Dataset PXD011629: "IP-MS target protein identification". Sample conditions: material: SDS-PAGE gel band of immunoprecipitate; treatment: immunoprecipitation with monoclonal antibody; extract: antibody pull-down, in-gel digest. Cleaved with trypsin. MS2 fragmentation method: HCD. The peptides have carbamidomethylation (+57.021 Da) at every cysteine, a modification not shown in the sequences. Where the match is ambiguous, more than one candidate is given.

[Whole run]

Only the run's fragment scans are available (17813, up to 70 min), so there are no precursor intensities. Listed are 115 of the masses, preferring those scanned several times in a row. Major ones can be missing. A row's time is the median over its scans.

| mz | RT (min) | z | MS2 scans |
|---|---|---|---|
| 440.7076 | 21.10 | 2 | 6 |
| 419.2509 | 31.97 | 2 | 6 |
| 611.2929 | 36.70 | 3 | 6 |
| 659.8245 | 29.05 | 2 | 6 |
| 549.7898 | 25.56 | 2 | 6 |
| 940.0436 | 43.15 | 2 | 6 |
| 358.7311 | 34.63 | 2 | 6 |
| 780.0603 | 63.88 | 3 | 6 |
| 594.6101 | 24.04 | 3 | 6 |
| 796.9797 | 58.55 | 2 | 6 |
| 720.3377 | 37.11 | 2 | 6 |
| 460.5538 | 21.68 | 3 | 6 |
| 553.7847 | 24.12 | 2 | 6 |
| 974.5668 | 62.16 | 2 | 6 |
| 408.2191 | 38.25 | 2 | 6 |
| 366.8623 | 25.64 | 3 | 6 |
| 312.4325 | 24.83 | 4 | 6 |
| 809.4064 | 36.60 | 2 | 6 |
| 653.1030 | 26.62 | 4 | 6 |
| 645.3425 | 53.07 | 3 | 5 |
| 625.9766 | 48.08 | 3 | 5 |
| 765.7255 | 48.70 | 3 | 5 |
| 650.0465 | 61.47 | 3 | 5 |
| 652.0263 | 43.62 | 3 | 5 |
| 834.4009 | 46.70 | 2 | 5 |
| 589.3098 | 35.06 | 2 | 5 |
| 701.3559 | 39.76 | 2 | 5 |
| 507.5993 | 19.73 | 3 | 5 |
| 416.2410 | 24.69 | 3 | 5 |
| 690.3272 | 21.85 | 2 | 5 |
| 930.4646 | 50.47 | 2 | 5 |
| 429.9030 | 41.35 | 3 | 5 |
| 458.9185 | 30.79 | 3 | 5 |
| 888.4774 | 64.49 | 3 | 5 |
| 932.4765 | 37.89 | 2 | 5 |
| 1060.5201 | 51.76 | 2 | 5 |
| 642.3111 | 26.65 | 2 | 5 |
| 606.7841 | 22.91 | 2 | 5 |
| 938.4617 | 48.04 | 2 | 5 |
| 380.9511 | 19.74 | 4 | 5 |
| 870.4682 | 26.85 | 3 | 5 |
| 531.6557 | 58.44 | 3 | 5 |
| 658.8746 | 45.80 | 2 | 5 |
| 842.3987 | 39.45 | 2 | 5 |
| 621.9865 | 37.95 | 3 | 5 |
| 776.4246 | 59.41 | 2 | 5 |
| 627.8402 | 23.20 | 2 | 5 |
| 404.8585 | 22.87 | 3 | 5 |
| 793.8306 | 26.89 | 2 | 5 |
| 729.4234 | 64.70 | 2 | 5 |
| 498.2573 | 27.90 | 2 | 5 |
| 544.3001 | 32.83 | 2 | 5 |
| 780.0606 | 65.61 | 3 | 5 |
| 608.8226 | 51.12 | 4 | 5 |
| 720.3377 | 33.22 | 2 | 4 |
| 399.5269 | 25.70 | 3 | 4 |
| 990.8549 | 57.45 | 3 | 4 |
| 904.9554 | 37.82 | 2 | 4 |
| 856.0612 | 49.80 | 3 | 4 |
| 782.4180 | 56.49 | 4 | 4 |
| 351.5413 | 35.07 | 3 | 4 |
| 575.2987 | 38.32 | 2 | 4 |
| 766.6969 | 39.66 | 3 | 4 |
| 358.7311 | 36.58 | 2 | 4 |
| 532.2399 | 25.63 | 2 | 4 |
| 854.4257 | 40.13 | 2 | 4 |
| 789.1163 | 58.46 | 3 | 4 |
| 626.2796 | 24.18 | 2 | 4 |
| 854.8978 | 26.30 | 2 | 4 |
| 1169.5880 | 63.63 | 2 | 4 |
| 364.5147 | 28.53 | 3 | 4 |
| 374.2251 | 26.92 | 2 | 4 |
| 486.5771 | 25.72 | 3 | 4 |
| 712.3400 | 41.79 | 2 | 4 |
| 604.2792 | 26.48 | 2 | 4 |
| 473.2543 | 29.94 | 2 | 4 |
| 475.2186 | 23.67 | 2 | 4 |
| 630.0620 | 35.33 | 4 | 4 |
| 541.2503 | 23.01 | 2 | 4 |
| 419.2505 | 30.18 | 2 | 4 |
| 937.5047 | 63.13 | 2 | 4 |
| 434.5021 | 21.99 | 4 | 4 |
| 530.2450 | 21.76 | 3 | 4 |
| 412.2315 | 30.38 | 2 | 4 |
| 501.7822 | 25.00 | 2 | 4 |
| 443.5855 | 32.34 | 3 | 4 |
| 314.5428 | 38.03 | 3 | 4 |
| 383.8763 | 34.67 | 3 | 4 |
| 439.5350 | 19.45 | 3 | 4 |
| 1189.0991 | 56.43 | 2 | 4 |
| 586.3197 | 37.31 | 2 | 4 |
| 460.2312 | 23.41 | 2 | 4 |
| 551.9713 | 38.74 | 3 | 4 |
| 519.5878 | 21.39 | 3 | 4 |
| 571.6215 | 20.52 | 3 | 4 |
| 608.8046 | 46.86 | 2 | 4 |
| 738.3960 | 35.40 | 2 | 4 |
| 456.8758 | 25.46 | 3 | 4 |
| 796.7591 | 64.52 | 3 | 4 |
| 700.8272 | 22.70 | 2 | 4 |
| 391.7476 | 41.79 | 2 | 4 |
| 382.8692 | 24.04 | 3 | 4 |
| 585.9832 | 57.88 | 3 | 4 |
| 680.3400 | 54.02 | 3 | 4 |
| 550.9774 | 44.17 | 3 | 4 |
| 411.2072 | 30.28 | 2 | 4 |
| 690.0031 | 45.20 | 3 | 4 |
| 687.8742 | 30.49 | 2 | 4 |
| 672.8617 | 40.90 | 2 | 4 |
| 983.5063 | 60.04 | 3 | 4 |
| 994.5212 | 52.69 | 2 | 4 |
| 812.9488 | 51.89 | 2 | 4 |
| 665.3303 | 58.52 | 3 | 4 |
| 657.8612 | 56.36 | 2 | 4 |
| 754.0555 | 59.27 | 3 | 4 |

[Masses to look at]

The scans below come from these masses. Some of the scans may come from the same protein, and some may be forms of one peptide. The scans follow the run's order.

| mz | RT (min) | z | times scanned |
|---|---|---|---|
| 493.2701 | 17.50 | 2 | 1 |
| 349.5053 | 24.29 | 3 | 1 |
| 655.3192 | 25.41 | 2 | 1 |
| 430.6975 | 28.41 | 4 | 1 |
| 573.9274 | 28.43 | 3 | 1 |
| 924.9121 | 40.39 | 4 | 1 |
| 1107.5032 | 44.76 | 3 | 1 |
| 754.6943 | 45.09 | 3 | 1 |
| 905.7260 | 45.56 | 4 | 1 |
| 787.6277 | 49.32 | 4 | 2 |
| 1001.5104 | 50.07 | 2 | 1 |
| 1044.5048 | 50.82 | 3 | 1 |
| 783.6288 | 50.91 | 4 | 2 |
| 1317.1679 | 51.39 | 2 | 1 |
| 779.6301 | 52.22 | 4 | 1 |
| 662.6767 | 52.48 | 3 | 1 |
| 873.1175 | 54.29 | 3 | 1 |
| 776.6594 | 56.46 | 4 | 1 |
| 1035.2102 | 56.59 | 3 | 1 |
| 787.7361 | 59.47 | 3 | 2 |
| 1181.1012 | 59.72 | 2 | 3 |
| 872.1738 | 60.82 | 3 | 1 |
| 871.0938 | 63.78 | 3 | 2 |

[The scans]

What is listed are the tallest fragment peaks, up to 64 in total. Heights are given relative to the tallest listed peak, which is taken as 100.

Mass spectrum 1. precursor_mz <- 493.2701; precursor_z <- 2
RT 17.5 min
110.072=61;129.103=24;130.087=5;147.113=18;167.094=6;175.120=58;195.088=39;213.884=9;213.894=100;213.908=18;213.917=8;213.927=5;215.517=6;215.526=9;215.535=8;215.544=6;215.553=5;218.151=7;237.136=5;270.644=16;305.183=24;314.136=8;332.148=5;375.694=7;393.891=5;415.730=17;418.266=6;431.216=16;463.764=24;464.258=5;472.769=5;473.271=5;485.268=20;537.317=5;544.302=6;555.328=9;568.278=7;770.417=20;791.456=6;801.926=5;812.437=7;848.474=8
Ranking:
1. HGHVHLSAK, confident, 99%
From: Nuclear pore membrane glycoprotein 210 (NUP210, Q8TEM1, Homo sapiens)
Peak identities: immonium H = 110.072, y(1)-H2O = 129.103, y(1)-NH3 = 130.087, y(1) = 147.113, a(2) = 167.094, b(2) = 195.088, y(2) = 218.151, int. HV = 237.136, y(3) = 305.183, b(3)-H2O = 314.136, b(3) = 332.148, b(7)-H2O²⁺ = 375.694, y(4) = 418.266, b(4) = 431.216, y(5)-H2O = 537.317, y(5) = 555.328, b(5) = 568.278, y(7) = 791.456, y(8) = 848.474

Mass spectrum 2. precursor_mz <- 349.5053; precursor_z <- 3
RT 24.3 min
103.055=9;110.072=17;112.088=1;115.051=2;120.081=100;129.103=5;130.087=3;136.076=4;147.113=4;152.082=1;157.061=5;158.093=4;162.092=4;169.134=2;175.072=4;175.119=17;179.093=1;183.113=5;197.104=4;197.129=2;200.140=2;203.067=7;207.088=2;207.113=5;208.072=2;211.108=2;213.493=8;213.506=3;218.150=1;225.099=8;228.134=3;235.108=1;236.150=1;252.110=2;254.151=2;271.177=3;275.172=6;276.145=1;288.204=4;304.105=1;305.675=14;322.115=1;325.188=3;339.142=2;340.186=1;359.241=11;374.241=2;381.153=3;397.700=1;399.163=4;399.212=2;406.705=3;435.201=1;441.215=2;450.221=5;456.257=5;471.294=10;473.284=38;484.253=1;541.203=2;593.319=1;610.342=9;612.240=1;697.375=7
Ranking:
1. FSDSHNALR, confident, 99%
From: Nuclear pore membrane glycoprotein 210 (NUP210, Q8TEM1, Homo sapiens)
Peak identities: immonium H = 110.072, immonium R-NH3 = 112.088, immonium F = 120.081, y(1)-NH3 = 158.093, int. SD-CO = 175.072, y(1) = 175.119, int. SH-CO = 197.104, int. SD = 203.067, int. SH-H2O = 207.088, a(2) = 207.113, int. SH = 225.099, b(2) = 235.108, int. HN = 252.110, y(2)-NH3 = 271.177, y(2) = 288.204, y(5)²⁺ = 305.675, int. SHN = 339.142, y(6)-H2O²⁺ = 340.186, y(3) = 359.241, y(7)-H2O²⁺ = 397.700, y(7)²⁺ = 406.705, y(8)-H2O²⁺ = 441.215, y(8)²⁺ = 450.221, y(4)-NH3 = 456.257, y(4) = 473.284, y(5)-NH3 = 593.319, y(5) = 610.342, y(6) = 697.375

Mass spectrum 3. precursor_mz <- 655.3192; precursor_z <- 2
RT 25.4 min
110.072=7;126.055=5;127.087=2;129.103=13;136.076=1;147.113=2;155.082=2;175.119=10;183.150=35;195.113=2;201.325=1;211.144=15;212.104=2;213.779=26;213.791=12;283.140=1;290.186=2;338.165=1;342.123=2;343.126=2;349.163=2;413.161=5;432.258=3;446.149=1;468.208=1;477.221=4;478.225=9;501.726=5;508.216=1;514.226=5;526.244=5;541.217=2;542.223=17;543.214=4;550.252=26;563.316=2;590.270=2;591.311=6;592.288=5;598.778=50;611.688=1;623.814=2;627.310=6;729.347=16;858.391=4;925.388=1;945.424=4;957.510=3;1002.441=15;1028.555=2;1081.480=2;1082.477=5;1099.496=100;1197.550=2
Ranking:
1. LPPGSEHCSGIR, confident, 99%
From: Nuclear pore membrane glycoprotein 210 (NUP210, Q8TEM1, Homo sapiens)
Peak identities: immonium H = 110.072, int. PG-CO = 127.087, int. PG = 155.082, y(1) = 175.119, a(2) = 183.150, int. PP = 195.113, b(2) = 211.144, b(3)-H2O = 290.186, y(4) = 432.258, int. PPGSE = 468.208, y(9)²⁺ = 501.726, int. PGSEH = 508.216, y(10)²⁺ = 550.252, y(11)-NH3²⁺ = 590.270, y(5) = 592.288, y(11)²⁺ = 598.778, y(6) = 729.347, y(7) = 858.391, y(8) = 945.424, y(9) = 1002.441, y(10)-H2O = 1081.480, y(10)-NH3 = 1082.477, y(10) = 1099.496

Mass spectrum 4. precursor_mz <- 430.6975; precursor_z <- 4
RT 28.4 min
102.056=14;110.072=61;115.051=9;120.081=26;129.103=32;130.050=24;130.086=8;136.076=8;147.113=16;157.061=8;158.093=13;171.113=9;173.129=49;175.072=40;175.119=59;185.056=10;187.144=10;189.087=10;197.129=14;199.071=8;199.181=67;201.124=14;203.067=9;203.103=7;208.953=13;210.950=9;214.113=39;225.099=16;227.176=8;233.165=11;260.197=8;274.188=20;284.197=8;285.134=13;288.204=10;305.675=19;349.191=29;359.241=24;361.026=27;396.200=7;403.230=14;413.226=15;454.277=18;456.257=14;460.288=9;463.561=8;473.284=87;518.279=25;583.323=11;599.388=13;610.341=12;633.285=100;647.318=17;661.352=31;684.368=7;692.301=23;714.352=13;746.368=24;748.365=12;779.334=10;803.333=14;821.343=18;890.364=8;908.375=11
Against scan 2, the neutral mass is about 673.27 Da heavier. The peaks in common include that scan's y(1), y(2), y(3), y(4), y(5) and y(5)²⁺. Moved by the same mass: that scan's b(2) to 908.375 (b(8) here).
Ranking:
1. DSEADRFSDSHNALR, confident, 99%
From: Nuclear pore membrane glycoprotein 210 (NUP210, Q8TEM1, Homo sapiens)
Peak identities: immonium E = 102.056, immonium H = 110.072, immonium F = 120.081, y(1)-NH3 = 158.093, a(2) = 175.072, y(1) = 175.119, b(2)-H2O = 185.056, b(2) = 203.067, y(2) = 288.204, y(5)²⁺ = 305.675, y(6)²⁺ = 349.191, y(3) = 359.241, y(4)-NH3 = 456.257, y(12)³⁺ = 463.561, y(4) = 473.284, y(5) = 610.341, b(7)-H2O = 803.333, b(7) = 821.343, b(8)-H2O = 890.364, b(8) = 908.375

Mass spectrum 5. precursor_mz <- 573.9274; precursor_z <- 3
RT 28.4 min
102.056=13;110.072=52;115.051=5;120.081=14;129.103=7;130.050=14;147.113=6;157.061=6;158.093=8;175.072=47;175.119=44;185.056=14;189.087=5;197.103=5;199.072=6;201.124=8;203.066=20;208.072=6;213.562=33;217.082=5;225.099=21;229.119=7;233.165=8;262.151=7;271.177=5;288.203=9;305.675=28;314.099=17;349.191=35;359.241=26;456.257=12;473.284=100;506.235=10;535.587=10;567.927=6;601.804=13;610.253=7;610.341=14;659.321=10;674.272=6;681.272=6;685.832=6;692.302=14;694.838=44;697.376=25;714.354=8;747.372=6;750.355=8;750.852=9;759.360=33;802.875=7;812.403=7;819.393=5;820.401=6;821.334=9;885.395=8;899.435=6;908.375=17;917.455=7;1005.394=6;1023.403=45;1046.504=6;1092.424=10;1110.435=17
Same neutral mass as scan 4, at another charge and at about the same time. The peaks in common include that scan's b(8), y(1), y(2), y(3), y(4), y(5), y(5)²⁺ and y(6)²⁺.
Ranking:
1. DSEADRFSDSHNALR, confident, 99%
From: Nuclear pore membrane glycoprotein 210 (NUP210, Q8TEM1, Homo sapiens)
Peak identities: immonium E = 102.056, immonium H = 110.072, immonium F = 120.081, y(1)-NH3 = 158.093, a(2) = 175.072, y(1) = 175.119, b(2)-H2O = 185.056, int. SE-CO = 189.087, int. SH-CO = 197.103, int. SE-H2O = 199.072, b(2) = 203.066, int. SE = 217.082, int. SH = 225.099, y(2)-NH3 = 271.177, y(2) = 288.203, y(5)²⁺ = 305.675, b(3)-H2O = 314.099, y(6)²⁺ = 349.191, y(3) = 359.241, y(4)-NH3 = 456.257, y(4) = 473.284, int. DRFS = 506.235, y(14)³⁺ = 535.587, precursor-H2O³⁺ = 567.927, y(10)²⁺ = 601.804, y(5) = 610.341, y(11)²⁺ = 659.321, b(6) = 674.272, b(12)²⁺ = 681.272, y(12)-H2O²⁺ = 685.832, y(12)²⁺ = 694.838, y(6) = 697.376, y(13)-H2O²⁺ = 750.355, y(13)-NH3²⁺ = 750.852, y(13)²⁺ = 759.360, y(14)²⁺ = 802.875, y(7) = 812.403, y(8) = 899.435, b(8) = 908.375, b(9)-H2O = 1005.394, b(9) = 1023.403, y(9) = 1046.504, b(10)-H2O = 1092.424, b(10) = 1110.435

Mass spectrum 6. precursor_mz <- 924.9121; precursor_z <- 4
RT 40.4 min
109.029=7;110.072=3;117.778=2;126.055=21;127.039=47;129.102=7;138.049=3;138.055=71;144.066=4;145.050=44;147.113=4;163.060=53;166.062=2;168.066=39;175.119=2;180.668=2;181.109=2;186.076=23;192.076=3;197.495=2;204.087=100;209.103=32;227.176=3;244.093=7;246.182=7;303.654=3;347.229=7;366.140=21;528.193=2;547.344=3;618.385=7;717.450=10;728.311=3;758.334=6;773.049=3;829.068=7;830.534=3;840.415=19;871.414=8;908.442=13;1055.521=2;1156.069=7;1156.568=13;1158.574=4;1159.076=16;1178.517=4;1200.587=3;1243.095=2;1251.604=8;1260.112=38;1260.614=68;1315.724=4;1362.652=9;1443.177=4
Ranking:
1. AHGGSGN[+1378.4757]FSWSSSSHLVATVTVK selected as M+2, probable, 90%
From: Nuclear pore membrane glycoprotein 210 (NUP210, Q8TEM1, Homo sapiens)
Peak identities: immonium H = 110.072, y(1)-H2O = 129.102, oxonium HexNAc fragment = 138.055, oxonium HexNAc fragment = 144.066, y(1) = 147.113, oxonium HexNAc-2H2O = 168.066, a(2) = 181.109, oxonium HexNAc-H2O = 186.076, oxonium HexNAc = 204.087, b(2) = 209.103, y(2) = 246.182, y(3) = 347.229, oxonium HexHexNAc = 366.140, oxonium Hex2HexNAc = 528.193, y(5) = 547.344, y(6) = 618.385, y(7) = 717.450, b(8) = 728.311, y(8) = 830.534, Y1³⁺ = 840.415, Y0²⁺ = 1158.574, Y0²⁺+i = 1159.076, Y1²⁺ = 1260.112, Y1²⁺+i = 1260.614, y(13) = 1315.724

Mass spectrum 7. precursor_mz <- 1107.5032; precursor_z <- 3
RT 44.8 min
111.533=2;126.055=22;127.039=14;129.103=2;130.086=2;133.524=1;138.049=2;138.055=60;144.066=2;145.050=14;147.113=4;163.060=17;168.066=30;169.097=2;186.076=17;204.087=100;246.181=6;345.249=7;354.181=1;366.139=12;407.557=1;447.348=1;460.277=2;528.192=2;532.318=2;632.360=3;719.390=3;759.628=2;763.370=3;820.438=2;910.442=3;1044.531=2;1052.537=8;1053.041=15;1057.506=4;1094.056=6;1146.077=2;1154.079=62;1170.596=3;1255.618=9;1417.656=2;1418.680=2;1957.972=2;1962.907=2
Ranking:
1. IREGSGYFFLN[+1216.4229]TSTADVVK, probable, 90%
From: Nuclear pore membrane glycoprotein 210 (NUP210, Q8TEM1, Homo sapiens)
Peak identities: y(1)-H2O = 129.103, y(1)-NH3 = 130.086, oxonium HexNAc fragment = 138.055, oxonium HexNAc fragment = 144.066, y(1) = 147.113, oxonium HexNAc-2H2O = 168.066, oxonium HexNAc-H2O = 186.076, oxonium HexNAc = 204.087, y(2) = 246.181, y(3) = 345.249, oxonium HexHexNAc = 366.139, y(4) = 460.277, oxonium Hex2HexNAc = 528.192, y(6) = 632.360, y(7) = 719.390, b(7) = 763.370, y(8) = 820.438, b(8) = 910.442, Y0²⁺ = 1052.537, Y0²⁺+i = 1053.041, b(9) = 1057.506, Y1²⁺ = 1154.079, b(10) = 1170.596, Y2²⁺ = 1255.618, Y4²⁺ = 1417.656, b(18) = 1957.972

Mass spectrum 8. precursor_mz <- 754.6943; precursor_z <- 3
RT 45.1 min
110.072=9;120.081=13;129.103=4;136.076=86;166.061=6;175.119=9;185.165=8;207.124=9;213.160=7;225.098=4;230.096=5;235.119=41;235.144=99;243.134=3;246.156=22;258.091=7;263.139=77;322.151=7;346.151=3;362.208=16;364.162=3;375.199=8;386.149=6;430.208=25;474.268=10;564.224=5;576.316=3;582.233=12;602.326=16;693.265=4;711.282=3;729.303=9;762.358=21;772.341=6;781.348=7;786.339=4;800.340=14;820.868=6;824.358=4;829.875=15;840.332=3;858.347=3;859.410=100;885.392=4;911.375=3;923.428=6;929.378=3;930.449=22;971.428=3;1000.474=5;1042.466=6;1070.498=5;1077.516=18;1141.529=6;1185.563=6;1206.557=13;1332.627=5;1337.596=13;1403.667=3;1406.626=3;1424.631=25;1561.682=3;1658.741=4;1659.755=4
Ranking:
1. VYVIEPHSMEFAPCQVEAR, confident, 99%
From: Nuclear pore membrane glycoprotein 210 (NUP210, Q8TEM1, Homo sapiens)
Peak identities: immonium H = 110.072, immonium F = 120.081, immonium Y = 136.076, y(1) = 175.119, int. VI-CO = 185.165, int. PH-CO = 207.124, int. VI = 213.160, int. HS = 225.098, int. PC-CO = 230.096, int. PH = 235.119, a(2) = 235.144, int. IE = 243.134, y(2) = 246.156, int. PC = 258.091, b(2) = 263.139, int. PHS = 322.151, int. EPH-H2O = 346.151, b(3) = 362.208, int. EPH = 364.162, y(3) = 375.199, int. PCQ = 386.149, y(7)²⁺ = 430.208, y(4) = 474.268, int. PHSME = 582.233, y(5) = 602.326, int. PHSMEF = 729.303, y(6) = 762.358, y(13)-H2O²⁺ = 772.341, y(13)²⁺ = 781.348, y(14)-H2O²⁺ = 820.868, y(14)²⁺ = 829.875, y(7) = 859.410, y(15)-H2O²⁺ = 885.392, y(8) = 930.449, y(17)²⁺ = 1000.474, y(9) = 1077.516, b(10) = 1185.563, y(10) = 1206.557, b(11) = 1332.627, y(11) = 1337.596, b(12) = 1403.667, y(12)-H2O = 1406.626, y(12) = 1424.631, y(13) = 1561.682, y(14) = 1658.741, y(14)+i = 1659.755

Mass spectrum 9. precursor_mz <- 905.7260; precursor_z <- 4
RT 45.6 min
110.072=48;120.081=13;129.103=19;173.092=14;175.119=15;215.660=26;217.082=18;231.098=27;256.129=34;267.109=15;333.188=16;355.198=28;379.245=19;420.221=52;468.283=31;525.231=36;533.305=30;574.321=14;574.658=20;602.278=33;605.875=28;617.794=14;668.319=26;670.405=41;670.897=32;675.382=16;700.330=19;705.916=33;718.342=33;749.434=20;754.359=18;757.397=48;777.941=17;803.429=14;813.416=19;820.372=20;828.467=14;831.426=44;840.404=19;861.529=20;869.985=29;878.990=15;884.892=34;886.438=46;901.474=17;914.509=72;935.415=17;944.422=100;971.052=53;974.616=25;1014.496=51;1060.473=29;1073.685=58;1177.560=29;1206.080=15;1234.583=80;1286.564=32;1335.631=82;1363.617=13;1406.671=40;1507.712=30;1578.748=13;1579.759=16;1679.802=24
Ranking:
1. KLHGLQAILVHEASGTTAITATATGYQESHLSSAR, confident, 99%
From: Nuclear pore membrane glycoprotein 210 (NUP210, Q8TEM1, Homo sapiens)
Peak identities: immonium H = 110.072, int. TA = 173.092, y(1) = 175.119, int. ES = 217.082, int. HE = 267.109, y(3) = 333.188, b(3) = 379.245, y(4) = 420.221, y(5) = 533.305, b(11)²⁺ = 605.875, y(11)²⁺ = 617.794, y(12)²⁺ = 668.319, b(13)²⁺ = 705.916, b(14)²⁺ = 749.434, y(14)²⁺ = 754.359, y(7) = 757.397, b(15)²⁺ = 777.941, b(16)²⁺ = 828.467, y(16)²⁺ = 840.404, b(8) = 861.529, b(17)-H2O²⁺ = 869.985, b(17)²⁺ = 878.990, y(8) = 886.438, precursor-NH3⁴⁺ = 901.474, b(18)²⁺ = 914.509, b(19)²⁺ = 971.052, b(9) = 974.616, y(9) = 1014.496, b(10) = 1073.685, y(10) = 1177.560, y(11) = 1234.583, y(12) = 1335.631, y(13) = 1406.671, y(14) = 1507.712, y(15) = 1578.748, y(15)+i = 1579.759, y(16) = 1679.802

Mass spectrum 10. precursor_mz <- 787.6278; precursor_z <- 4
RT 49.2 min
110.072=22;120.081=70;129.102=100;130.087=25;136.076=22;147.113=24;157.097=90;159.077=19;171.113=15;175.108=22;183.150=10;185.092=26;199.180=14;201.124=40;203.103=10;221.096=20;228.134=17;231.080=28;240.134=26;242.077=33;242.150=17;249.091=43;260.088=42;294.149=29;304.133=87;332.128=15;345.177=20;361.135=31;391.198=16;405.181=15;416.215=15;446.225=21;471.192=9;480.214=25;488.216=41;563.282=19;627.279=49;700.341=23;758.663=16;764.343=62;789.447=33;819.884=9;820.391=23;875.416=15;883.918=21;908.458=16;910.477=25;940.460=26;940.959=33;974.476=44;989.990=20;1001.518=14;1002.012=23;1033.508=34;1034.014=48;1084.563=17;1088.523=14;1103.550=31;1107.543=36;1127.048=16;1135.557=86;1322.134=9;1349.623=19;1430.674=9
Ranking:
1. GVM[+15.9949]TTGSDIGFSVIQAHDVQNPLHFGEM[+15.9949]K, confident, 99%
From: Nuclear pore membrane glycoprotein 210 (NUP210, Q8TEM1, Homo sapiens)
Peak identities: immonium H = 110.072, immonium F = 120.081, a(2) = 129.102, y(1)-NH3 = 130.087, y(1) = 147.113, b(2) = 157.097, int. TG = 159.077, int. IG = 171.113, int. TT-CO = 175.108, int. TT-H2O = 185.092, int. TT = 203.103, int. M[+15.9949]T-CO = 221.096, int. VQ = 228.134, int. M[+15.9949]T-H2O = 231.080, b(3)-CH4SO = 240.134, int. GSD-H2O = 242.077, int. IQ = 242.150, int. M[+15.9949]T = 249.091, int. GSD = 260.088, y(2) = 294.149, b(3) = 304.133, int. TGSD = 361.135, int. GFSV = 391.198, b(4) = 405.181, y(4)-CH4SO = 416.215, y(4) = 480.214, b(5)-H2O = 488.216, y(5)-CH4SO = 563.282, y(5) = 627.279, y(6)-CH4SO = 700.341, y(6) = 764.343, y(14)²⁺ = 819.884, y(15)²⁺ = 883.918, y(16)-CH4SO²⁺ = 908.458, y(8)-CH4SO = 910.477, y(16)²⁺ = 940.460, y(16)²⁺+i = 940.959, y(8) = 974.476, y(17)²⁺ = 989.990, y(18)-CH4SO²⁺ = 1001.518, y(18)-CH4SO²⁺+i = 1002.012, y(18)²⁺ = 1033.508, y(18)²⁺+i = 1034.014, y(9) = 1088.523, y(20)-CH4SO²⁺ = 1103.550, y(20)²⁺ = 1135.557, y(12) = 1430.674

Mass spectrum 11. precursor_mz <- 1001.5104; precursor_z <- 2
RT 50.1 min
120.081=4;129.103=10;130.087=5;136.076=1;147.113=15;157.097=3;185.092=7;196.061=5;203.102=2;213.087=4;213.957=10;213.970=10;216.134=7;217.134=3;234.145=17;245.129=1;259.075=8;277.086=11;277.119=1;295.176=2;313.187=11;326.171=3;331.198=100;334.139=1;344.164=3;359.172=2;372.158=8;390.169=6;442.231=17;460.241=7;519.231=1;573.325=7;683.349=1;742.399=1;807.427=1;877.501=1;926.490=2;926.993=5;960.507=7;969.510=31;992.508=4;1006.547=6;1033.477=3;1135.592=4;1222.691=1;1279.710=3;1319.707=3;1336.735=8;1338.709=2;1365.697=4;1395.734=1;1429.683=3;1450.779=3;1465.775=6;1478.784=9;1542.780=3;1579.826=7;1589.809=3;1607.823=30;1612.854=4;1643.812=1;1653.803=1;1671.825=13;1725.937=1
Ranking:
1. EM[+15.9949]LFEGGPRPWILEPSK, confident, 99%
From: Nuclear pore membrane glycoprotein 210 (NUP210, Q8TEM1, Homo sapiens)
Peak identities: immonium F = 120.081, y(1)-H2O = 129.103, y(1)-NH3 = 130.087, y(1) = 147.113, int. PS-CO = 157.097, int. PS = 185.092, b(2)-CH4SO = 213.087, y(2)-H2O = 216.134, y(2) = 234.145, b(2)-H2O = 259.075, b(2) = 277.086, int. FE = 277.119, y(3)-H2O = 313.187, b(3)-CH4SO = 326.171, y(3) = 331.198, int. FEG = 334.139, b(3)-H2O = 372.158, b(3) = 390.169, y(4)-H2O = 442.231, y(4) = 460.241, b(4)-H2O = 519.231, y(5) = 573.325, precursor-CH4SO²⁺ = 969.510, precursor-H2O²⁺ = 992.508, b(9) = 1033.477, y(10) = 1222.691, y(11) = 1279.710, y(12)-NH3 = 1319.707, y(12) = 1336.735, b(12)-CH4SO = 1365.697, b(12) = 1429.683, y(13) = 1465.775, b(13)-CH4SO = 1478.784, b(13) = 1542.780, b(14)-CH4SO = 1607.823, y(14) = 1612.854, b(14)-H2O = 1653.803, b(14) = 1671.825, y(15) = 1725.937

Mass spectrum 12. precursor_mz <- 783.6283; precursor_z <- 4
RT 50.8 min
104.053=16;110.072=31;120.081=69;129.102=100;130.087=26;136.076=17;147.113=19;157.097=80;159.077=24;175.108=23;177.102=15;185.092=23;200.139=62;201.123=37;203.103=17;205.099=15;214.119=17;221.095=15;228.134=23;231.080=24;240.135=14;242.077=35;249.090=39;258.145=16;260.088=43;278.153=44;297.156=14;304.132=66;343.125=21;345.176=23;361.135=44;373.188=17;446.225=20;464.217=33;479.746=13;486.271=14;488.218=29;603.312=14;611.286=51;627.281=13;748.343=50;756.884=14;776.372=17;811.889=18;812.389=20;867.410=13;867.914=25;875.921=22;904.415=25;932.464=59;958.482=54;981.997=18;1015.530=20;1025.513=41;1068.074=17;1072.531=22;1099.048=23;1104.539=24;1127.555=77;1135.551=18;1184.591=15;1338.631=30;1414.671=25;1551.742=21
Compared with scan 10, the neutral mass is about 16.00 Da lighter. The peaks in common include scan 10's b(2), b(3) and y(1). Shifted by that mass: that scan's y(2) to 278.153, y(4) to 464.217, y(5) to 611.286, y(6) to 748.343, y(8) to 958.482.
Ranking:
1. GVM[+15.9949]TTGSDIGFSVIQAHDVQNPLHFGEMK, confident, 99%
From: Nuclear pore membrane glycoprotein 210 (NUP210, Q8TEM1, Homo sapiens)
Peak identities: immonium M = 104.053, immonium H = 110.072, immonium F = 120.081, a(2) = 129.102, y(1)-NH3 = 130.087, y(1) = 147.113, b(2) = 157.097, int. TG = 159.077, int. TT-CO = 175.108, int. GF-CO = 177.102, int. TT-H2O = 185.092, int. VQ-CO = 200.139, int. TT = 203.103, int. GF = 205.099, int. M[+15.9949]T-CO = 221.095, int. VQ = 228.134, int. M[+15.9949]T-H2O = 231.080, b(3)-CH4SO = 240.135, int. GSD-H2O = 242.077, int. M[+15.9949]T = 249.090, int. GSD = 260.088, y(2) = 278.153, b(3) = 304.132, int. TGSD = 361.135, y(4) = 464.217, y(8)²⁺ = 479.746, b(5)-H2O = 488.218, y(5) = 611.286, y(6) = 748.343, y(13)²⁺ = 776.372, y(14)²⁺ = 811.889, y(14)²⁺+i = 812.389, y(15)-NH3²⁺ = 867.410, y(15)-NH3²⁺+i = 867.914, y(15)²⁺ = 875.921, y(16)²⁺ = 932.464, y(8) = 958.482, y(17)²⁺ = 981.997, y(18)²⁺ = 1025.513, y(9) = 1072.531, y(19)²⁺ = 1099.048, y(20)²⁺ = 1127.555, y(12) = 1414.671, y(13) = 1551.742

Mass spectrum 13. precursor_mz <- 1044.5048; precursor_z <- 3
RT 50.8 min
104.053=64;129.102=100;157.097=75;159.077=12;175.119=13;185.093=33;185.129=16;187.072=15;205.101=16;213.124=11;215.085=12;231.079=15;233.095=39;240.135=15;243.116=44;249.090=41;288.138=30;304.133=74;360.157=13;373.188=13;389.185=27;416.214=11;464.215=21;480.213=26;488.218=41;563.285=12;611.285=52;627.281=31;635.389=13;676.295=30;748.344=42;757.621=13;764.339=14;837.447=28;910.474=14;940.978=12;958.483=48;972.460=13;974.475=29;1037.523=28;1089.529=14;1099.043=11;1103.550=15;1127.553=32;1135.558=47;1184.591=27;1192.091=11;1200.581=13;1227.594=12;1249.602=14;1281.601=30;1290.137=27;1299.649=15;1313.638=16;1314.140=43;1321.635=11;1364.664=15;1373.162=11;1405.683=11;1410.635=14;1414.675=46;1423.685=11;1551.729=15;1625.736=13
The same neutral mass as scan 12, at another charge and at about the same time. Recurring here: scan 12's y(4), y(5), y(6), y(8), y(12), y(13), y(19)²⁺ and y(20)²⁺.
Ranking:
1. GVM[+15.9949]TTGSDIGFSVIQAHDVQNPLHFGEMK, probable, 90%
From: Nuclear pore membrane glycoprotein 210 (NUP210, Q8TEM1, Homo sapiens)
Peak identities: immonium M = 104.053, a(2) = 129.102, b(2) = 157.097, int. TG = 159.077, int. GE = 187.072, int. M[+15.9949]T-H2O = 231.079, b(3)-CH4SO = 240.135, int. M[+15.9949]T = 249.090, b(3) = 304.133, y(3)-H2O = 389.185, y(4) = 464.215, b(5)-H2O = 488.218, y(5) = 611.285, y(6) = 748.344, y(8) = 958.483, y(19)²⁺ = 1099.043, y(20)²⁺ = 1127.553, y(10) = 1200.581, y(11) = 1299.649, y(24)²⁺ = 1313.638, y(24)²⁺+i = 1314.140, y(26)-H2O²⁺ = 1405.683, y(12) = 1414.675, y(13) = 1551.729

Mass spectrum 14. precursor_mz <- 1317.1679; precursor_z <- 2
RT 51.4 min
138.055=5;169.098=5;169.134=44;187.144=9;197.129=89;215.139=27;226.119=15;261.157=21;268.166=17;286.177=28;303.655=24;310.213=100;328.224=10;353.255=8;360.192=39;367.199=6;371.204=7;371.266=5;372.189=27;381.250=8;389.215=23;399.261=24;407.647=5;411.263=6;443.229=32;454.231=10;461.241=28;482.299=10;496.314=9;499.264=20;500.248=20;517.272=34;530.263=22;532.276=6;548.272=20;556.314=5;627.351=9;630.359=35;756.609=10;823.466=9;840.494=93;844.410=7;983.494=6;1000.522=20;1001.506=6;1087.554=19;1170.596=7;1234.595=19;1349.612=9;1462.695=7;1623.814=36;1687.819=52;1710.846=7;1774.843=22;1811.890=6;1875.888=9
Ranking:
1. LTLAPVYTSPQLDM[+15.9949]SCPLLQQNK, confident, 99%
From: Nuclear pore membrane glycoprotein 210 (NUP210, Q8TEM1, Homo sapiens)
Peak identities: int. AP = 169.098, a(2) = 187.144, b(2)-H2O = 197.129, b(2) = 215.139, int. PQ = 226.119, y(2) = 261.157, int. APV = 268.166, int. TLA = 286.177, b(3)-H2O = 310.213, b(3) = 328.224, int. PVY = 360.192, y(3)-H2O = 371.204, a(4) = 371.266, y(3)-NH3 = 372.189, b(4)-H2O = 381.250, y(3) = 389.215, b(4) = 399.261, int. PQLD = 454.231, int. PVYT = 461.241, b(5) = 496.314, y(4)-H2O = 499.264, y(4)-NH3 = 500.248, y(4) = 517.272, int. PVYTS = 548.272, y(5) = 630.359, y(7)-NH3 = 823.466, y(7) = 840.494, y(14)²⁺ = 844.410, y(8)-NH3 = 983.494, y(8) = 1000.522, y(9) = 1087.554, y(10)-CH4SO = 1170.596, y(10) = 1234.595, y(11) = 1349.612, y(12) = 1462.695, y(14)-CH4SO = 1623.814, y(14) = 1687.819, y(15)-CH4SO = 1710.846, y(15) = 1774.843, y(16)-CH4SO = 1811.890, y(16) = 1875.888

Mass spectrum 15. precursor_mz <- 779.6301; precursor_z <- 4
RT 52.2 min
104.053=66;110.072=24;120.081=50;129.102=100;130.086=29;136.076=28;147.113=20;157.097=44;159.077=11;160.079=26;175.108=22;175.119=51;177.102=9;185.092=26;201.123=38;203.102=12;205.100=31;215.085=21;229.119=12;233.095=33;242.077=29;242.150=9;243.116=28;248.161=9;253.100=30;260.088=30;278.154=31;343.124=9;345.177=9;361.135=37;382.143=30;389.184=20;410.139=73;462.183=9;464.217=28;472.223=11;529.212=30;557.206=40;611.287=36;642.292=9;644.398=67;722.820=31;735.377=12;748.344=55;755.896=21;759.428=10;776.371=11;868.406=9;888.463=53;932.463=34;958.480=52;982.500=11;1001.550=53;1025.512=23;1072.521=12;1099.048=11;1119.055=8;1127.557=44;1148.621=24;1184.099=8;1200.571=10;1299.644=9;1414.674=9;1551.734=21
Relative to scan 12, this peptide measures about 15.99 Da lighter. The peaks in common include scan 12's y(9), y(12), y(13), y(13)²⁺, y(16)²⁺, y(18)²⁺, y(19)²⁺ and y(20)²⁺.
Ranking:
1. GVMTTGSDIGFSVIQAHDVQNPLHFGEMK, confident, 99%
From: Nuclear pore membrane glycoprotein 210 (NUP210, Q8TEM1, Homo sapiens)
Peak identities: immonium M = 104.053, immonium H = 110.072, immonium F = 120.081, a(2) = 129.102, y(1)-NH3 = 130.086, y(1) = 147.113, b(2) = 157.097, int. TG = 159.077, int. TT-CO = 175.108, int. TT-H2O = 185.092, int. DI-CO = 201.123, int. TT = 203.102, int. MT-CO = 205.100, int. MT-H2O = 215.085, int. DI = 229.119, int. MT = 233.095, int. GSD-H2O = 242.077, int. IQ = 242.150, int. GSD = 260.088, y(2) = 278.154, int. TGSD = 361.135, b(4) = 389.184, y(4) = 464.217, y(5) = 611.287, y(6) = 748.344, y(13)²⁺ = 776.371, y(16)²⁺ = 932.463, y(8) = 958.480, y(18)²⁺ = 1025.512, y(9) = 1072.521, y(19)²⁺ = 1099.048, y(20)²⁺ = 1127.557, y(21)²⁺ = 1184.099, y(10) = 1200.571, y(11) = 1299.644, y(12) = 1414.674, y(13) = 1551.734

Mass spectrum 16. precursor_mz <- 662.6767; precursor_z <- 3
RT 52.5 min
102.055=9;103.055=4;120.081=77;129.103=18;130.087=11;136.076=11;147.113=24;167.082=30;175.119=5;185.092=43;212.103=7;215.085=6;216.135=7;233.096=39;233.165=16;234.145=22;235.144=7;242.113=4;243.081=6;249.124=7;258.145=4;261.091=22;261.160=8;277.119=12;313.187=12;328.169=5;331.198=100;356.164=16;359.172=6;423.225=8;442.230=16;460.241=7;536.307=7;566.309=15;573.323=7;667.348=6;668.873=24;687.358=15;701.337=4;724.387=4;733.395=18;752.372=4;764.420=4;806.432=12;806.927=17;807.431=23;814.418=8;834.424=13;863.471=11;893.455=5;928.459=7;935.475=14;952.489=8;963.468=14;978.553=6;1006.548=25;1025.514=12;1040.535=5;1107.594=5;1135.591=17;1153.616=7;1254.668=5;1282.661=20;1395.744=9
Relative to scan 11, this peptide measures about 16.00 Da lighter. The peaks in common include that scan's y(1), y(2), y(3), y(4) and y(5). Shifted by that mass: that scan's b(2) to 261.091.
Ranking:
1. EMLFEGGPRPWILEPSK, confident, 99%
From: Nuclear pore membrane glycoprotein 210 (NUP210, Q8TEM1, Homo sapiens)
Peak identities: a(1) = 102.055, immonium F = 120.081, y(1)-H2O = 129.103, y(1)-NH3 = 130.087, y(1) = 147.113, int. PS-H2O = 167.082, int. PS = 185.092, int. GGP = 212.103, y(2)-H2O = 216.135, a(2) = 233.096, int. LF-CO = 233.165, y(2) = 234.145, b(2)-H2O = 243.081, int. FE-CO = 249.124, b(2) = 261.091, int. LF = 261.160, int. FE = 277.119, y(3)-H2O = 313.187, y(3) = 331.198, b(3)-H2O = 356.164, y(4)-H2O = 442.230, y(4) = 460.241, y(5) = 573.323, y(12)²⁺ = 668.873, y(13)-H2O²⁺ = 724.387, y(13)²⁺ = 733.395, y(14)²⁺ = 806.927, y(14)²⁺+i = 807.431, y(15)²⁺ = 863.471

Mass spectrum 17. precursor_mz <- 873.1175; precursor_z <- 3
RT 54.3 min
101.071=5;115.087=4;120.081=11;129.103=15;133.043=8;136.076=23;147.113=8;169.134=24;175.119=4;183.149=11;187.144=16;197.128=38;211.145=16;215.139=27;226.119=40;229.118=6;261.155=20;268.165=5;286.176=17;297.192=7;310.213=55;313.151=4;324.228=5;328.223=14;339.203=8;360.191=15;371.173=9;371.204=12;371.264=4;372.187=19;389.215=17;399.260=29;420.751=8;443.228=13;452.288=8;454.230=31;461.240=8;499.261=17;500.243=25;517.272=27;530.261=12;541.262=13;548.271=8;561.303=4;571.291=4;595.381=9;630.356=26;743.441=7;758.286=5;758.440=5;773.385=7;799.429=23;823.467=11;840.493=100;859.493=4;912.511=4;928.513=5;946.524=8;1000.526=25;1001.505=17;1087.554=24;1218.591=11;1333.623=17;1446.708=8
Against scan 14, this peptide measures about 15.99 Da lighter. Recurring here: scan 14's b(4), y(2), y(3), y(4), y(5), y(7), y(8) and y(9). Moved by the same mass: scan 14's y(10) to 1218.591, y(11) to 1333.623, y(12) to 1446.708.
Ranking:
1. LTLAPVYTSPQLDMSCPLLQQNK, confident, 99%
From: Nuclear pore membrane glycoprotein 210 (NUP210, Q8TEM1, Homo sapiens)
Peak identities: immonium Q = 101.071, y(1)-H2O = 129.103, immonium C(cam) = 133.043, immonium Y = 136.076, y(1) = 147.113, int. PL-CO = 183.149, a(2) = 187.144, b(2)-H2O = 197.128, int. PL = 211.145, b(2) = 215.139, int. PQ = 226.119, int. LD = 229.118, y(2) = 261.155, int. APV = 268.165, int. TLA = 286.176, b(3)-H2O = 310.213, int. SPQ = 313.151, int. PLL = 324.228, b(3) = 328.223, int. PQL = 339.203, int. PVY = 360.191, int. CPL = 371.173, y(3)-H2O = 371.204, a(4) = 371.264, y(3)-NH3 = 372.187, y(3) = 389.215, b(4) = 399.260, y(7)²⁺ = 420.751, int. PLLQ = 452.288, int. PQLD = 454.230, int. PVYT = 461.240, y(4)-H2O = 499.261, y(4)-NH3 = 500.243, y(4) = 517.272, int. PVYTS = 548.271, b(6) = 595.381, y(5) = 630.356, y(6) = 743.441, b(7) = 758.440, y(7)-NH3 = 823.467, y(7) = 840.493, b(8) = 859.493, b(9)-H2O = 928.513, b(9) = 946.524, y(8) = 1000.526, y(9) = 1087.554, y(10) = 1218.591, y(11) = 1333.623, y(12) = 1446.708

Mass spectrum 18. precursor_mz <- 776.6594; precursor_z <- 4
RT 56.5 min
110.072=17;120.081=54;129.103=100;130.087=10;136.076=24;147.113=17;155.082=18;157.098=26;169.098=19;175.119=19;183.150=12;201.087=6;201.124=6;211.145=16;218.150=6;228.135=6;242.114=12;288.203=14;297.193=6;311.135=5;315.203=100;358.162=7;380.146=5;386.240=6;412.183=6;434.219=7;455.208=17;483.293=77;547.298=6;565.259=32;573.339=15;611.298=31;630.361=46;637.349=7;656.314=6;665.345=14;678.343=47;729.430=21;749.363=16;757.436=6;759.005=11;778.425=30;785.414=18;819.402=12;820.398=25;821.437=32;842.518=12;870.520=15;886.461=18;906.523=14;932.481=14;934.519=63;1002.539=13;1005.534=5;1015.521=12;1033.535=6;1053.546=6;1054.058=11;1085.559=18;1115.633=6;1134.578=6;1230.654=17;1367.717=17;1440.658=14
Ranking:
1. GVAM[+15.9949]VHPLLPGSSTIM[+15.9949]IHDLCLVFPAPAK, confident, 99%
From: Nuclear pore membrane glycoprotein 210 (NUP210, Q8TEM1, Homo sapiens)
Peak identities: immonium H = 110.072, immonium F = 120.081, a(2) = 129.103, y(1)-NH3 = 130.087, y(1) = 147.113, int. PG = 155.082, b(2) = 157.098, int. PA = 169.098, y(2)-NH3 = 201.124, y(2) = 218.150, b(3) = 228.135, int. PGS = 242.114, y(3)-H2O = 297.193, y(3) = 315.203, y(4) = 386.240, int. AM[+15.9949]VH = 455.208, y(5) = 483.293, b(6)-CH4SO = 547.298, b(6) = 611.298, y(6) = 630.361, y(7) = 729.430, b(8)-CH4SO = 757.436, b(8) = 821.437, y(8) = 842.518, b(9)-CH4SO = 870.520, a(9) = 906.523, b(9) = 934.519, y(9) = 1002.539, y(20)²⁺ = 1085.559, y(10) = 1115.633, y(11) = 1230.654, y(12) = 1367.717
Probable second peptide in the scan: IPIHNEDITYDELVLMMQR [z=3] - y(1) = 175.119, b(2) = 211.145, y(3) = 434.219, y(4) = 565.259, y(5) = 678.343, b(7) = 819.402, b(8) = 932.481, b(9) = 1033.535, b(12) = 1440.658

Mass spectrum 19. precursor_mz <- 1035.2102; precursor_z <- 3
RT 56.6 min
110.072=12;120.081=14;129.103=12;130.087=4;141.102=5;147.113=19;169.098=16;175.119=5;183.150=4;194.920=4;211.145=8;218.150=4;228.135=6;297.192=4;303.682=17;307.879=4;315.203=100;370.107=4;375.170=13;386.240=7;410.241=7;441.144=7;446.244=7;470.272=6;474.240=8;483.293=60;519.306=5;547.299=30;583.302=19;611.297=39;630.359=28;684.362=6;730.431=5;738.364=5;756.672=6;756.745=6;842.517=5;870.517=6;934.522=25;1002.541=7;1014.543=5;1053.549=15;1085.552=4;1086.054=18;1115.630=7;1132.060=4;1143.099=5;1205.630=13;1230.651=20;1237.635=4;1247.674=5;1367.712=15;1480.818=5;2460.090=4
The same neutral mass as scan 18, in a different charge state and at about the same time. Recurring here: scan 18's y(5), y(6), y(8), y(9), y(10), y(11), y(12) and y(20)²⁺.
Ranking:
1. GVAM[+15.9949]VHPLLPGSSTIM[+15.9949]IHDLCLVFPAPAK, confident, 99%
From: Nuclear pore membrane glycoprotein 210 (NUP210, Q8TEM1, Homo sapiens)
Peak identities: immonium H = 110.072, immonium F = 120.081, a(2) = 129.103, y(1)-NH3 = 130.087, int. PA-CO = 141.102, y(1) = 147.113, int. PA = 169.098, int. PL-CO = 183.150, int. PL = 211.145, y(2) = 218.150, b(3) = 228.135, y(3)-H2O = 297.192, y(3) = 315.203, b(4) = 375.170, y(4) = 386.240, b(5)-CH4SO = 410.241, a(5) = 446.244, b(5) = 474.240, y(5) = 483.293, b(6)-CH4SO = 547.299, a(6) = 583.302, b(6) = 611.297, y(6) = 630.359, y(12)²⁺ = 684.362, y(8) = 842.517, b(9)-CH4SO = 870.517, b(9) = 934.522, y(9) = 1002.541, y(20)²⁺ = 1085.552, y(10) = 1115.630, y(11) = 1230.651, b(23)²⁺ = 1237.635, y(12) = 1367.712

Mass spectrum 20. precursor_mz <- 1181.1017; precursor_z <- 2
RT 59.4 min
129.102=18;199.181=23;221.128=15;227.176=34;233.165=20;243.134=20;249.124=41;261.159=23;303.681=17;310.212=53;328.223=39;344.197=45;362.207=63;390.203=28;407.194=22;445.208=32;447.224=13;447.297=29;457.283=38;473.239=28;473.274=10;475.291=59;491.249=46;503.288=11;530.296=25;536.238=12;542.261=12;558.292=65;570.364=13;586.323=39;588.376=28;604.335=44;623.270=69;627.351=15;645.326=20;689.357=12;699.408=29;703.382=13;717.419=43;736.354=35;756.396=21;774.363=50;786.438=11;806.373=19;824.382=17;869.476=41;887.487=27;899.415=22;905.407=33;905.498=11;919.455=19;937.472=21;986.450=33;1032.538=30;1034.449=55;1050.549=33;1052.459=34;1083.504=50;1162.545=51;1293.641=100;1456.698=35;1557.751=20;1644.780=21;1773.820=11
Ranking:
1. ILTFLESTYIPPSYISEMEK, confident, 98%
From: Nuclear pore membrane glycoprotein 210 (NUP210, Q8TEM1, Homo sapiens)
Peak identities: y(1)-H2O = 129.102, a(2) = 199.181, int. TF-CO = 221.128, b(2) = 227.176, int. FL-CO = 233.165, int. LE = 243.134, int. TF = 249.124, int. FL = 261.159, b(3)-H2O = 310.212, b(3) = 328.223, int. LTF-H2O = 344.197, int. LTF = 362.207, int. FLE = 390.203, y(3) = 407.194, int. PPSY = 445.208, a(4) = 447.297, b(4)-H2O = 457.283, b(4) = 475.291, int. TFLE = 491.249, y(4) = 536.238, int. PPSYI = 558.292, b(5)-H2O = 570.364, b(5) = 588.376, y(5) = 623.270, int. PPSYIS = 645.326, b(6)-H2O = 699.408, b(6) = 717.419, y(6) = 736.354, b(7)-H2O = 786.438, b(8)-H2O = 887.487, y(7) = 899.415, b(8) = 905.498, y(8) = 986.450, b(9)-H2O = 1050.549, y(9) = 1083.504, y(10)-H2O = 1162.545, y(11) = 1293.641, y(12) = 1456.698, y(13) = 1557.751, y(14) = 1644.780, y(15) = 1773.820

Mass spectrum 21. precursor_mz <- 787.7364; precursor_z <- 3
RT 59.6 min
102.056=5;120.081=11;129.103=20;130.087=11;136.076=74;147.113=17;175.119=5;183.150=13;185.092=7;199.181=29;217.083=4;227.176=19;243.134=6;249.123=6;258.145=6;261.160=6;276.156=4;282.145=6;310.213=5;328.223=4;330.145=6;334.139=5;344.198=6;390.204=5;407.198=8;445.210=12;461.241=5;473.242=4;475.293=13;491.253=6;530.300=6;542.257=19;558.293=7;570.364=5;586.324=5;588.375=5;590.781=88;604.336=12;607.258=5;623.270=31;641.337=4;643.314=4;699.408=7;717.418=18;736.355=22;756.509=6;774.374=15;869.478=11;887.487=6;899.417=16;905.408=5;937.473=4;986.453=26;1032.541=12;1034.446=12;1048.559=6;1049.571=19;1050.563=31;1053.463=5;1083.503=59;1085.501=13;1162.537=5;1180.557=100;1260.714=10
The same neutral mass as scan 20, in a different charge state and at about the same time. Recurring here: scan 20's b(5), b(6), y(3), y(5), y(6), y(7), y(8) and y(9).
Ranking:
1. ILTFLESTYIPPSYISEMEK, confident, 99%
From: Nuclear pore membrane glycoprotein 210 (NUP210, Q8TEM1, Homo sapiens)
Peak identities: immonium E = 102.056, immonium F = 120.081, y(1)-H2O = 129.103, y(1)-NH3 = 130.087, immonium Y = 136.076, y(1) = 147.113, int. PS = 185.092, a(2) = 199.181, int. ES = 217.083, b(2) = 227.176, int. LE = 243.134, int. TF = 249.123, y(2)-H2O = 258.145, int. FL = 261.160, y(2) = 276.156, int. PPS = 282.145, b(3)-H2O = 310.213, b(3) = 328.223, int. FLE = 390.204, y(3) = 407.198, int. PPSY = 445.210, int. PSYI = 461.241, b(4) = 475.293, int. TFLE = 491.253, y(9)²⁺ = 542.257, int. PPSYI = 558.293, b(5)-H2O = 570.364, b(5) = 588.375, y(10)²⁺ = 590.781, y(5) = 623.270, b(6)-H2O = 699.408, b(6) = 717.418, y(6) = 736.355, b(8)-H2O = 887.487, y(7) = 899.417, y(8) = 986.453, y(9) = 1083.503, y(10)-H2O = 1162.537, y(10) = 1180.557

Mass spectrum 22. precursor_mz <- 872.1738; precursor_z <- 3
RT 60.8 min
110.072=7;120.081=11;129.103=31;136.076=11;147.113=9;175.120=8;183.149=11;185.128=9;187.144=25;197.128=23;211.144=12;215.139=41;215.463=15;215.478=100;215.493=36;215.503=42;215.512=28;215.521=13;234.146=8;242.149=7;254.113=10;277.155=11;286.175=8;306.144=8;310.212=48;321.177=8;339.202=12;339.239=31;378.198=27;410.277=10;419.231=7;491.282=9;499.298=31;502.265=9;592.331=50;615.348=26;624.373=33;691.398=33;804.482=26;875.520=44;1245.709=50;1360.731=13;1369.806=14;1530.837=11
Ranking:
1. ITIAAYLPLKAVDPSSVALVTLGSSK, confident, 99%
From: Nuclear pore membrane glycoprotein 210 (NUP210, Q8TEM1, Homo sapiens)
Peak identities: y(1)-H2O = 129.103, immonium Y = 136.076, y(1) = 147.113, int. LP-CO = 183.149, int. IA = 185.128, a(2) = 187.144, b(2)-H2O = 197.128, int. LP = 211.144, b(2) = 215.139, y(2) = 234.146, int. YL = 277.155, int. TIA = 286.175, int. AAY = 306.144, b(3)-H2O = 310.212, y(3) = 321.177, int. PLK = 339.239, y(4) = 378.198, int. PLKA = 410.277, int. IAAY = 419.231, y(5) = 491.282, y(6) = 592.331, b(6)-H2O = 615.348, int. PLKAVD = 624.373, y(7) = 691.398, y(8) = 804.482, y(9) = 875.520, y(13) = 1245.709, y(14) = 1360.731, b(13) = 1369.806, y(16) = 1530.837

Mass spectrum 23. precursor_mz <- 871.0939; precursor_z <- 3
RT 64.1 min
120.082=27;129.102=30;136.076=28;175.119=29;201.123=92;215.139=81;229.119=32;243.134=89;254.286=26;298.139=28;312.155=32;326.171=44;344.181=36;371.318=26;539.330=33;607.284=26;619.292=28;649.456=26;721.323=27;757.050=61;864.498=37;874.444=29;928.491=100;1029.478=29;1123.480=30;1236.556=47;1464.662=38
Ranking:
1. IETVLPAEFFEVLSSSQN[+0.9840]GSYHR, probable, 85%
2. anything else, unlikely, 15%
From: Nuclear pore membrane glycoprotein 210 (NUP210, Q8TEM1, Homo sapiens)
Peak identities: immonium F = 120.082, immonium Y = 136.076, y(1) = 175.119, int. TV = 201.123, a(2) = 215.139, int. EV = 229.119, b(2) = 243.134, int. PAE = 298.139, b(3)-H2O = 326.171, b(3) = 344.181, y(5) = 619.292, int. PAEFFE = 721.323, y(10) = 1123.480, y(11) = 1236.556, y(13) = 1464.662

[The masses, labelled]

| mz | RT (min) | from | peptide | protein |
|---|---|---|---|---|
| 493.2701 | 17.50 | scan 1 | HGHVHLSAK | NUP210 |
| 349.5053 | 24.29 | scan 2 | FSDSHNALR | NUP210 |
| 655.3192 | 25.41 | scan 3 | LPPGSEHCSGIR | NUP210 |
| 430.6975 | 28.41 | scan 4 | DSEADRFSDSHNALR | NUP210 |
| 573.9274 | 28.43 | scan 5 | DSEADRFSDSHNALR | NUP210 |
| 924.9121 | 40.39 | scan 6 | AHGGSGN[+1378.4757]FSWSSSSHLVATVTVK selected as M+2 | NUP210 |
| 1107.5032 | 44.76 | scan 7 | IREGSGYFFLN[+1216.4229]TSTADVVK | NUP210 |
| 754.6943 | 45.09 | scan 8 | VYVIEPHSMEFAPCQVEAR | NUP210 |
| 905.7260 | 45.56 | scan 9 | KLHGLQAILVHEASGTTAITATATGYQESHLSSAR | NUP210 |
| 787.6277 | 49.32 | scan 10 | GVM[+15.9949]TTGSDIGFSVIQAHDVQNPLHFGEM[+15.9949]K | NUP210 |
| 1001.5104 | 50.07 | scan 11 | EM[+15.9949]LFEGGPRPWILEPSK | NUP210 |
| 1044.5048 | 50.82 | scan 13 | GVM[+15.9949]TTGSDIGFSVIQAHDVQNPLHFGEMK | NUP210 |
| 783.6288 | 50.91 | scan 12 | GVM[+15.9949]TTGSDIGFSVIQAHDVQNPLHFGEMK | NUP210 |
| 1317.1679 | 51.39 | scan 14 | LTLAPVYTSPQLDM[+15.9949]SCPLLQQNK | NUP210 |
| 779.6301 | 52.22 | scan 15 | GVMTTGSDIGFSVIQAHDVQNPLHFGEMK | NUP210 |
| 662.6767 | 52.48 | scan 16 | EMLFEGGPRPWILEPSK | NUP210 |
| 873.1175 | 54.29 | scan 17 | LTLAPVYTSPQLDMSCPLLQQNK | NUP210 |
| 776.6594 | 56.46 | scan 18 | GVAM[+15.9949]VHPLLPGSSTIM[+15.9949]IHDLCLVFPAPAK | NUP210 |
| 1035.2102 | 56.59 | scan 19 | GVAM[+15.9949]VHPLLPGSSTIM[+15.9949]IHDLCLVFPAPAK | NUP210 |
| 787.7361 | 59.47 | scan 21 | ILTFLESTYIPPSYISEMEK | NUP210 |
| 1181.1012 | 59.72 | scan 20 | ILTFLESTYIPPSYISEMEK | NUP210 |
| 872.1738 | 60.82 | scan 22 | ITIAAYLPLKAVDPSSVALVTLGSSK | NUP210 |
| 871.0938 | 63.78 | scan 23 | IETVLPAEFFEVLSSSQN[+0.9840]GSYHR | NUP210 |

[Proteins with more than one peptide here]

- Scans 1, 2, 3, 4, 5, 6, 7, 8, 9, 10, 11, 12, 13, 14, 15, 16, 17, 18, 19, 20, 21, 22 and 23: 15 peptides of Nuclear pore membrane glycoprotein 210 (NUP210, Q8TEM1, Homo sapiens). These scans cover residues 164-198, 388-410, 478-548, 598-609, 626-677, 752-774, 838-872, 916-934 and 942-970 of its 1887 residues.